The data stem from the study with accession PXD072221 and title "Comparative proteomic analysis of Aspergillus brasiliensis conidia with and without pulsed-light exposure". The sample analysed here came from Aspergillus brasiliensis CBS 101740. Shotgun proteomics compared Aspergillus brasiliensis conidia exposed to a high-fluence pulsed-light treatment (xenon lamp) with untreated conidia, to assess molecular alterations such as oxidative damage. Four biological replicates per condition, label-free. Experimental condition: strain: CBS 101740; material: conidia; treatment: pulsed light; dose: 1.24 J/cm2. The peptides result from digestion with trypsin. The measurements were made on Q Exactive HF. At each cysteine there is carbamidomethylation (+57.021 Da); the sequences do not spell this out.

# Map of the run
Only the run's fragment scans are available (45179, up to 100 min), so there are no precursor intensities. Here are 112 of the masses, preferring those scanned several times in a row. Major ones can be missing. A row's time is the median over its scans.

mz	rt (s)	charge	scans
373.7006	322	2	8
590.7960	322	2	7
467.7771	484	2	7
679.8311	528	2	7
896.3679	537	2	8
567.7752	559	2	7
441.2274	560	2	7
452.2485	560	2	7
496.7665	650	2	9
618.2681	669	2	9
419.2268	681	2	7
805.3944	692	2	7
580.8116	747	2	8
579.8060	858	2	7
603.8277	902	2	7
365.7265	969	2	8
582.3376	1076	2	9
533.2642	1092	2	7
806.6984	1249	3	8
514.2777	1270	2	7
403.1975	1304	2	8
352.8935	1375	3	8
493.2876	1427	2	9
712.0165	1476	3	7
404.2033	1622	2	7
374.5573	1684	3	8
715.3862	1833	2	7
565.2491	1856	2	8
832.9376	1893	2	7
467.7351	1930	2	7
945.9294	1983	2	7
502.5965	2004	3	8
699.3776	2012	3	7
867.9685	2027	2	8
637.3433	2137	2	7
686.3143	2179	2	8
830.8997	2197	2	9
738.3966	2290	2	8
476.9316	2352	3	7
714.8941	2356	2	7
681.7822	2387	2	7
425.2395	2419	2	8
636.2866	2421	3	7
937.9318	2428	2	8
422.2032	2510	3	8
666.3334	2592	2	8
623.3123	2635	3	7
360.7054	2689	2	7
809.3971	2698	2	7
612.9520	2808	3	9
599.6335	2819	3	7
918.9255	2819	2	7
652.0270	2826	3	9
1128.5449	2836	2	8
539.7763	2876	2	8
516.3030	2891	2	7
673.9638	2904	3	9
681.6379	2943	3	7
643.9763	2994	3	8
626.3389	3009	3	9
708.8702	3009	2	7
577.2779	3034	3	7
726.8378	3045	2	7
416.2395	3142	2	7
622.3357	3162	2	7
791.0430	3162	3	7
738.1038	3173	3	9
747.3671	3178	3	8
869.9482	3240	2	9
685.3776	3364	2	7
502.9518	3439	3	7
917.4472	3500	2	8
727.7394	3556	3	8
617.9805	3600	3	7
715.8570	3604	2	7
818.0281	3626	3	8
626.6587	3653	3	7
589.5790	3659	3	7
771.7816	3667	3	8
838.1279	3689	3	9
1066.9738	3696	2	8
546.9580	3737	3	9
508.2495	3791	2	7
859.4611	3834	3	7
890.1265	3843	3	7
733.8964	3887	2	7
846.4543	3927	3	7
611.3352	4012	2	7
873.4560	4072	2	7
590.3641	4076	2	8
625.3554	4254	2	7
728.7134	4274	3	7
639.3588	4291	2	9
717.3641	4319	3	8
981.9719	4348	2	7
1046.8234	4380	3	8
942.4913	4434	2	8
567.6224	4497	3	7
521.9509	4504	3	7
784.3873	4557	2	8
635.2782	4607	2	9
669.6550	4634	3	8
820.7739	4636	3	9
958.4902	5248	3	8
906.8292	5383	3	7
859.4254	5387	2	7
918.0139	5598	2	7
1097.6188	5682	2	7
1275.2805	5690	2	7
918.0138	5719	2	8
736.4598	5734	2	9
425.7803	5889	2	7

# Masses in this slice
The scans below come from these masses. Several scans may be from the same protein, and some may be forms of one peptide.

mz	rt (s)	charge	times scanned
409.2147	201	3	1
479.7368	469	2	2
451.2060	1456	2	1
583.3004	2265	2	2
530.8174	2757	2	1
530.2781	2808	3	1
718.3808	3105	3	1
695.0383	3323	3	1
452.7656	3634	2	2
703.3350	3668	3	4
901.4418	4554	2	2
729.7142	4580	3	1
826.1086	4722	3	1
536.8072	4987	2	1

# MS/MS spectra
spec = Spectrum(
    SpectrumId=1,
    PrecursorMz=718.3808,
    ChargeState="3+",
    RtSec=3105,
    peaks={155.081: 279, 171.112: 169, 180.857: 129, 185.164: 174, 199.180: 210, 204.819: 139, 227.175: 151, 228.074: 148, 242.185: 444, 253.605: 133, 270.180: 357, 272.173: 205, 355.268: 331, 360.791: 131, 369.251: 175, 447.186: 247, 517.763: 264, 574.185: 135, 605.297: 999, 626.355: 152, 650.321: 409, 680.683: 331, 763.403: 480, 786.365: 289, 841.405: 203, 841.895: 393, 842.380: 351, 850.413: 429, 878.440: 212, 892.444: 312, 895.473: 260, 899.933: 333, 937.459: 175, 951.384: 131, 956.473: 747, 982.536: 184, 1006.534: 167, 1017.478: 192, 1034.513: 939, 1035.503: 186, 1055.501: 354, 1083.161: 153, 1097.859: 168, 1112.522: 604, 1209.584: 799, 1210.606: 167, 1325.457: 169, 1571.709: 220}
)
Explained peaks:
y8	937.46
y9	1034.51
y9++	517.76
y14	1571.71
y14++	786.37
y16++	899.93
y17++	956.47
y18+++	680.68
b2	242.19
b3	355.27
y9-NH3	1017.48
y15-H2O++	841.41
y15-NH3++	841.90
Putative peptide: IKLVQGDLDHPSEIFENAK (very likely, 90%)
Protein: NmrA-like domain-containing protein (ASPBRDRAFT_36379, A0A1L9UZQ4)
Probably mixed in: ILPGYEISQYPR, 2+, precursor 718.38. Ions: b2 227.18, y2 272.17, y5 650.32, y6 763.40, y7 892.44, y10 1209.58

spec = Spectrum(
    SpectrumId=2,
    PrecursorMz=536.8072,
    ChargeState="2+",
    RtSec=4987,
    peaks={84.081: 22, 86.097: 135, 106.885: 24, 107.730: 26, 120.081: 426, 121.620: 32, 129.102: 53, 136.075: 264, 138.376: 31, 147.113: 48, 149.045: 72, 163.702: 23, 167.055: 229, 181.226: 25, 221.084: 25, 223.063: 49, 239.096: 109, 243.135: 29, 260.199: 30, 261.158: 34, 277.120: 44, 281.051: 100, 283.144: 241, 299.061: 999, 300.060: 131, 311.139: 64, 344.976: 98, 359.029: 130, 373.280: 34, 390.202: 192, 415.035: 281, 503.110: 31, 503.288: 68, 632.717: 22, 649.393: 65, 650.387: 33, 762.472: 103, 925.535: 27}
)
Explained peaks:
y1	147.11
y2	260.20
y3	373.28
y5	649.39
y6	762.47
y7	925.54
b2	311.14
y1-H2O	129.10
a2	283.14
internal IFE	390.20
internal IFEL	503.29
Imm-K-NH3	84.08
Imm-L/I	86.10
Imm-F	120.08
Imm-Y	136.08
Putative peptide: FYIFELLK (near certain, 99%)
Protein: Casein kinase II subunit alpha (ASPBRDRAFT_30035, A0A1L9UIW5)

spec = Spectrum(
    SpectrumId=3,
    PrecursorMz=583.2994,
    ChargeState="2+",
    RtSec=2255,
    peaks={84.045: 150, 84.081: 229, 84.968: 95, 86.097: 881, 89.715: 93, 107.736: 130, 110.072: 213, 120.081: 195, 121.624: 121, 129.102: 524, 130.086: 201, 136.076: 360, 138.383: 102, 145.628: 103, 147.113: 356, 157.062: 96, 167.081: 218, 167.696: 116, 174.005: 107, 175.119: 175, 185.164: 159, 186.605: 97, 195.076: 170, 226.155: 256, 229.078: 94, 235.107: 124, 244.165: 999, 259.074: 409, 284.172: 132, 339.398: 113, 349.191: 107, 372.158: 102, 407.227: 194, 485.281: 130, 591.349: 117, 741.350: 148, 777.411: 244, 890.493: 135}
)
Explained peaks:
y1	147.11
y2	244.17
y3	407.23
y5	591.35
y7	777.41
y8	890.49
y1-H2O	129.10
y1-NH3	130.09
y2-H2O	226.16
b2-NH3	259.07
b3-NH3	372.16
b7-H2O	741.35
Imm-E-H2O	84.05
Imm-K-NH3	84.08
Imm-L/I	86.10
Imm-Y	136.08
Putative peptide: QM[Oxidation]LGEALYPK (near certain, 99%)
Protein: Polyadenylate-binding protein (ASPBRDRAFT_119992, A0A1L9UU64)

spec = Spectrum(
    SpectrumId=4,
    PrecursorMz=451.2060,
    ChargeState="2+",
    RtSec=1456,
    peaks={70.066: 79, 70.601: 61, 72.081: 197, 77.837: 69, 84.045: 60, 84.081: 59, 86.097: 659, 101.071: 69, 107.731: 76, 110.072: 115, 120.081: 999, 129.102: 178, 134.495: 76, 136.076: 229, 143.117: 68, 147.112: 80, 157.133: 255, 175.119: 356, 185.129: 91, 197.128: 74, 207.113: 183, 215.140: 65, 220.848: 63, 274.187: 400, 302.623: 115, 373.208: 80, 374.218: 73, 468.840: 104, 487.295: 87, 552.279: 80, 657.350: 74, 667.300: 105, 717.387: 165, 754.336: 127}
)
Explained peaks:
y1	175.12
y2	274.19
y4	552.28
y5	667.30
y6	754.34
a2	207.11
Imm-V	72.08
Imm-F	120.08
Imm-Y	136.08
Putative peptide: FSDYDVR (near certain, 99%)
Protein: Casein kinase II subunit alpha (ASPBRDRAFT_30035, A0A1L9UIW5)

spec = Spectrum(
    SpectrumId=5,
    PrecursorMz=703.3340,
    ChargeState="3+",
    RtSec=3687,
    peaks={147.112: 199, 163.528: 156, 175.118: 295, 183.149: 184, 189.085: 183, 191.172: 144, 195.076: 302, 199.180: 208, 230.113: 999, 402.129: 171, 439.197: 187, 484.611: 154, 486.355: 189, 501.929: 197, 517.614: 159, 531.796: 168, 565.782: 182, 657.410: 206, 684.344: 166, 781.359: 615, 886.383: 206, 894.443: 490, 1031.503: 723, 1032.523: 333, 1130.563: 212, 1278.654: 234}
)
Explained peaks:
y1	175.12
y5	781.36
y6	894.44
y7	1031.50
y8	1130.56
y8++	565.78
b2	230.11
Putative peptide: TQVGDNDTFVHIWEYQR (very likely, 90%)
Protein: NIPSNAP domain-containing protein (ASPBRDRAFT_51015, A0A1L9V348)

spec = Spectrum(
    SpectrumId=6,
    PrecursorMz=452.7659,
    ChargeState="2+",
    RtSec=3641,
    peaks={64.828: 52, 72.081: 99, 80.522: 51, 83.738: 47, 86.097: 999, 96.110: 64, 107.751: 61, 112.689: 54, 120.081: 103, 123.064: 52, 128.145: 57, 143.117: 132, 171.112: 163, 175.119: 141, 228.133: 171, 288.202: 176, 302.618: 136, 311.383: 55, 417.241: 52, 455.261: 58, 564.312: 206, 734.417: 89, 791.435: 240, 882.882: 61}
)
Explained peaks:
y1	175.12
y2	288.20
y3	417.24
y4	564.31
y6	734.42
y7	791.44
b2	171.11
b3	228.13
a2	143.12
Imm-L/I	86.10
Imm-F	120.08
Putative peptide: LGGLFELR (near certain, 99%)
Protein: NIPSNAP domain-containing protein (ASPBRDRAFT_51015, A0A1L9V348)

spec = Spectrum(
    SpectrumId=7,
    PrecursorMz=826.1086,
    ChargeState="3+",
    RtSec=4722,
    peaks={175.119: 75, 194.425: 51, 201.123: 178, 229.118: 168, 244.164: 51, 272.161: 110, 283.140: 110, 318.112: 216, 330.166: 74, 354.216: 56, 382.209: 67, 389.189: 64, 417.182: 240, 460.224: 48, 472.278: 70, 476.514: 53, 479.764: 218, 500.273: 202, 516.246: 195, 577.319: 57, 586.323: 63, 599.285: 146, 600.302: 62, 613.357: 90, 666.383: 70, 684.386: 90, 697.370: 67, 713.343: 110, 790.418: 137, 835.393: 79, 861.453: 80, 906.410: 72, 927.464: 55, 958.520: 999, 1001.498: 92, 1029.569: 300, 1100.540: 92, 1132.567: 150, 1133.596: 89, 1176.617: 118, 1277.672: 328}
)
Explained peaks: -
Putative peptide: unknown

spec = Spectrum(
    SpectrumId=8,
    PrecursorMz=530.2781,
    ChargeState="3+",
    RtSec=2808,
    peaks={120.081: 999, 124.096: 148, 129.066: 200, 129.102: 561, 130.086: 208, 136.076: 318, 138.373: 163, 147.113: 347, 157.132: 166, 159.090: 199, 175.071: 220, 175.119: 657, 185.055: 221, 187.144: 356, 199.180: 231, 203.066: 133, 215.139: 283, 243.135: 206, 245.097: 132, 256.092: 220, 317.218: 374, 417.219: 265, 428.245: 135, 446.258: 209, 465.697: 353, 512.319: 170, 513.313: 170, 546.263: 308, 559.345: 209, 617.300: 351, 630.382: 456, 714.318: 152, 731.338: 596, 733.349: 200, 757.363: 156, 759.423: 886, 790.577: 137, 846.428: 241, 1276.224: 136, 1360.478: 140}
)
Explained peaks:
y1	175.12
y3	417.22
y4	546.26
y5	617.30
y6	731.34
b6	759.42
y6-NH3	714.32
Imm-F	120.08
Imm-W	159.09
Putative peptide: KPWLSFVNAENQR (near certain, 99%)
Protein: Casein kinase II subunit alpha (ASPBRDRAFT_30035, A0A1L9UIW5)
Probably mixed in: DSAQQDGQEALEGLK, 3+, precursor 530.25. Ions: y1 147.11, b2 203.07, y3 317.22, y4 446.26, y5 559.35, y6 630.38

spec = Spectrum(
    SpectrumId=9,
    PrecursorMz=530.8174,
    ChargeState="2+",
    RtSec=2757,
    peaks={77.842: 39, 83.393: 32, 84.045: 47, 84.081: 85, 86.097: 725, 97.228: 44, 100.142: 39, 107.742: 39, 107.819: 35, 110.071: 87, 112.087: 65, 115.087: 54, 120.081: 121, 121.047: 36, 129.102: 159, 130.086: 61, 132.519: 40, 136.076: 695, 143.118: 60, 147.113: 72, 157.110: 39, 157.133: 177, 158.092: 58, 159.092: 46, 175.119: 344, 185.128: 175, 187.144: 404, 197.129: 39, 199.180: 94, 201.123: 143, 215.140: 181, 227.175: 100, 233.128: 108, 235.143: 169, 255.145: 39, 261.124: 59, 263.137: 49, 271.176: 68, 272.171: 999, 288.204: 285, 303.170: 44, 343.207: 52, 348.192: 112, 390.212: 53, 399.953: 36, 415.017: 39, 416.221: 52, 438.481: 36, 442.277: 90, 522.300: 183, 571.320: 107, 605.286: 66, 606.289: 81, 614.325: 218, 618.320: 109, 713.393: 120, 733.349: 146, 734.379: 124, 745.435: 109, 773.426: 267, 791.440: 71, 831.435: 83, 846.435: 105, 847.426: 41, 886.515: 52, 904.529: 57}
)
Against scan 6, the neutral mass is about 156.10 Da heavier. Shared peaks include that scan's y1, y2 and y7.
Explained peaks:
y1	175.12
y2	288.20
y7	791.44
y8	904.53
b7	773.43
b8	886.52
y1-H2O	157.11
y1-NH3	158.09
y2-NH3	271.18
a7	745.44
precursor-NH3++	522.30
Imm-E-H2O	84.05
Imm-L/I	86.10
Imm-R-NH3	112.09
Imm-F	120.08
Putative peptide: RLGGLFELR (very likely, 95%)
Protein: NIPSNAP domain-containing protein (ASPBRDRAFT_51015, A0A1L9V348)
Probably mixed in: DLPYEVAPR, 2+, precursor 530.28. Ions: y2 272.17, y3 343.21, y4 442.28, y5 571.32, y6 734.38, y7 831.44

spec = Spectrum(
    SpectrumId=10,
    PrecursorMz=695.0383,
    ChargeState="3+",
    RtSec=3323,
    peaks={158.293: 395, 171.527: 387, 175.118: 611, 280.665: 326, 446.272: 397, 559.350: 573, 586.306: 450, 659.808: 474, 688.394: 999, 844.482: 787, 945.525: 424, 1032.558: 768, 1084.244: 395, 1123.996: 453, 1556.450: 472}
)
Explained peaks:
y1	175.12
y4	446.27
y5	559.35
y6	688.39
y8	844.48
y9	945.53
y10	1032.56
Putative peptide: GPLGHLQNYASTGVEIGTIR (very likely, 90%)
Protein: O-methyltransferase C-terminal domain-containing protein (ASPBRDRAFT_47586, A0A1L9U783)

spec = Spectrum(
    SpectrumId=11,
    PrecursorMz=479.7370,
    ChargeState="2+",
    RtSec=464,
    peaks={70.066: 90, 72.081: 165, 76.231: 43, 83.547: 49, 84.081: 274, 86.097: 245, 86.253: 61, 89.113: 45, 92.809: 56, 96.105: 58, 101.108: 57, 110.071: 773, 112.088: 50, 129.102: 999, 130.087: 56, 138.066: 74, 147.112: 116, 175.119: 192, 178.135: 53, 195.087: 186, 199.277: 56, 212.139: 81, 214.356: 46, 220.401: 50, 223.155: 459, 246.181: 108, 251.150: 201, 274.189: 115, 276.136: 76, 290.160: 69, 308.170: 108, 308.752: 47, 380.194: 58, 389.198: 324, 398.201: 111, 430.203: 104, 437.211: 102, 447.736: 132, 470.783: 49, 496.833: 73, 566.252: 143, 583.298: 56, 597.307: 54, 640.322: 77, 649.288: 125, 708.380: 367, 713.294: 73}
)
Explained peaks:
y2	246.18
b2	195.09
b3	308.17
b4	437.21
b5	566.25
b6	713.29
b3-H2O	290.16
b6-CH4SO	649.29
precursor-CH4SO++	447.74
Imm-V	72.08
Imm-K-NH3	84.08
Imm-L/I	86.10
Imm-K	101.11
Imm-H	110.07
Putative peptide: HGLEEM[Oxidation]KV (near certain, 99%)
Protein: Translationally-controlled tumor protein homolog (ASPBRDRAFT_39679, A0A1L9USD1)

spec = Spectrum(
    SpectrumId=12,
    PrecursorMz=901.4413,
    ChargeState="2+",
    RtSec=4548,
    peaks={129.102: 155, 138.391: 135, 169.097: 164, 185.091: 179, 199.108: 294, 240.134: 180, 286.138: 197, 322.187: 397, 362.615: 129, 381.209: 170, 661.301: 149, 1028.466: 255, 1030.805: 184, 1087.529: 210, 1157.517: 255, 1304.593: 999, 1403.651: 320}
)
Explained peaks:
y2	322.19
y8	1028.47
y9	1157.52
y10	1304.59
y11	1403.65
b2	199.11
b3	286.14
b4-H2O	381.21
internal PS	185.09
Putative peptide: TPSLVFEYVNNTDFR (near certain, 99%)
Protein: Casein kinase II subunit alpha (ASPBRDRAFT_30035, A0A1L9UIW5)

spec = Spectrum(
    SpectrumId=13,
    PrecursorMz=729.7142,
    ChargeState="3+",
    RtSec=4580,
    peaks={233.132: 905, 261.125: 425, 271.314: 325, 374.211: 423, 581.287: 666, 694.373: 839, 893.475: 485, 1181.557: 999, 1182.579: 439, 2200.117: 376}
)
Explained peaks:
y5	581.29
y6	694.37
y11	1181.56
b2	261.13
b3	374.21
b7	893.48
a2	233.13
Putative peptide: M[Oxidation]IIYKDIISGDEVLADTFK (very likely, 90%)
Protein: Translationally-controlled tumor protein homolog (ASPBRDRAFT_39679, A0A1L9USD1)

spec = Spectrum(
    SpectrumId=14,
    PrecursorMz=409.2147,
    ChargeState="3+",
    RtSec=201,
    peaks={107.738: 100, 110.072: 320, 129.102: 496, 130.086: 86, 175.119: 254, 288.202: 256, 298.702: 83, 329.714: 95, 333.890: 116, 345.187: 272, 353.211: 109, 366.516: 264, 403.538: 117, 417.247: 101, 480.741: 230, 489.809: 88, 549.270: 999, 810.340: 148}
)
Explained peaks:
y1	175.12
y2	288.20
y3	417.25
y7++	480.74
y8++	549.27
y8+++	366.52
precursor-NH3+++	403.54
Imm-H	110.07
Putative peptide: KHEREEELR (near certain, 99%)
Protein: Polyadenylate-binding protein (ASPBRDRAFT_119992, A0A1L9UU64)

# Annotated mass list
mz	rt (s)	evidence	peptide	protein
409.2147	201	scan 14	KHEREEELR	Polyadenylate-binding protein (A0A1L9UU64)
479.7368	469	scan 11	HGLEEM[Oxidation]KV	Translationally-controlled tumor protein homolog (A0A1L9USD1)
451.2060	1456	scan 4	FSDYDVR	Casein kinase II subunit alpha (A0A1L9UIW5)
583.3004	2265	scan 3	QM[Oxidation]LGEALYPK	Polyadenylate-binding protein (A0A1L9UU64)
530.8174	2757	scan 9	RLGGLFELR	NIPSNAP domain-containing protein (A0A1L9V348)
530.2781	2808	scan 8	KPWLSFVNAENQR	Casein kinase II subunit alpha (A0A1L9UIW5)
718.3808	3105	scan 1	IKLVQGDLDHPSEIFENAK	NmrA-like domain-containing protein (A0A1L9UZQ4)
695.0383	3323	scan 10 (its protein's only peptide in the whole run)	GPLGHLQNYASTGVEIGTIR	O-methyltransferase C-terminal domain-containing protein (A0A1L9U783) (rests on one peptide)
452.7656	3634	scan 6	LGGLFELR	NIPSNAP domain-containing protein (A0A1L9V348)
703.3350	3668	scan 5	TQVGDNDTFVHIWEYQR	NIPSNAP domain-containing protein (A0A1L9V348)
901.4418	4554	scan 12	TPSLVFEYVNNTDFR	Casein kinase II subunit alpha (A0A1L9UIW5)
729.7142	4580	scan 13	M[Oxidation]IIYKDIISGDEVLADTFK	Translationally-controlled tumor protein homolog (A0A1L9USD1)
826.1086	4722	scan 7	no label	-
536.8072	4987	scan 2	FYIFELLK	Casein kinase II subunit alpha (A0A1L9UIW5)

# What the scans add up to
- Scans 2, 4, 8 and 12: 4 peptides of Casein kinase II subunit alpha (ASPBRDRAFT_30035, A0A1L9UIW5). These scans cover residues 101-115, 121-135 and 272-284 of its 335 residues.
- Scans 3 and 14: 2 peptides of Polyadenylate-binding protein (ASPBRDRAFT_119992, A0A1L9UU64). These scans cover residues 311-319 and 673-682 of its 761 residues.
- Scans 5, 6 and 9: 3 peptides of NIPSNAP domain-containing protein (ASPBRDRAFT_51015, A0A1L9V348). These scans cover residues 217-233 and 282-290 of its 386 residues.
- Scans 11 and 13: 2 peptides of Translationally-controlled tumor protein homolog (ASPBRDRAFT_39679, A0A1L9USD1). These scans cover residues 1-19 and 172-179 of its 179 residues.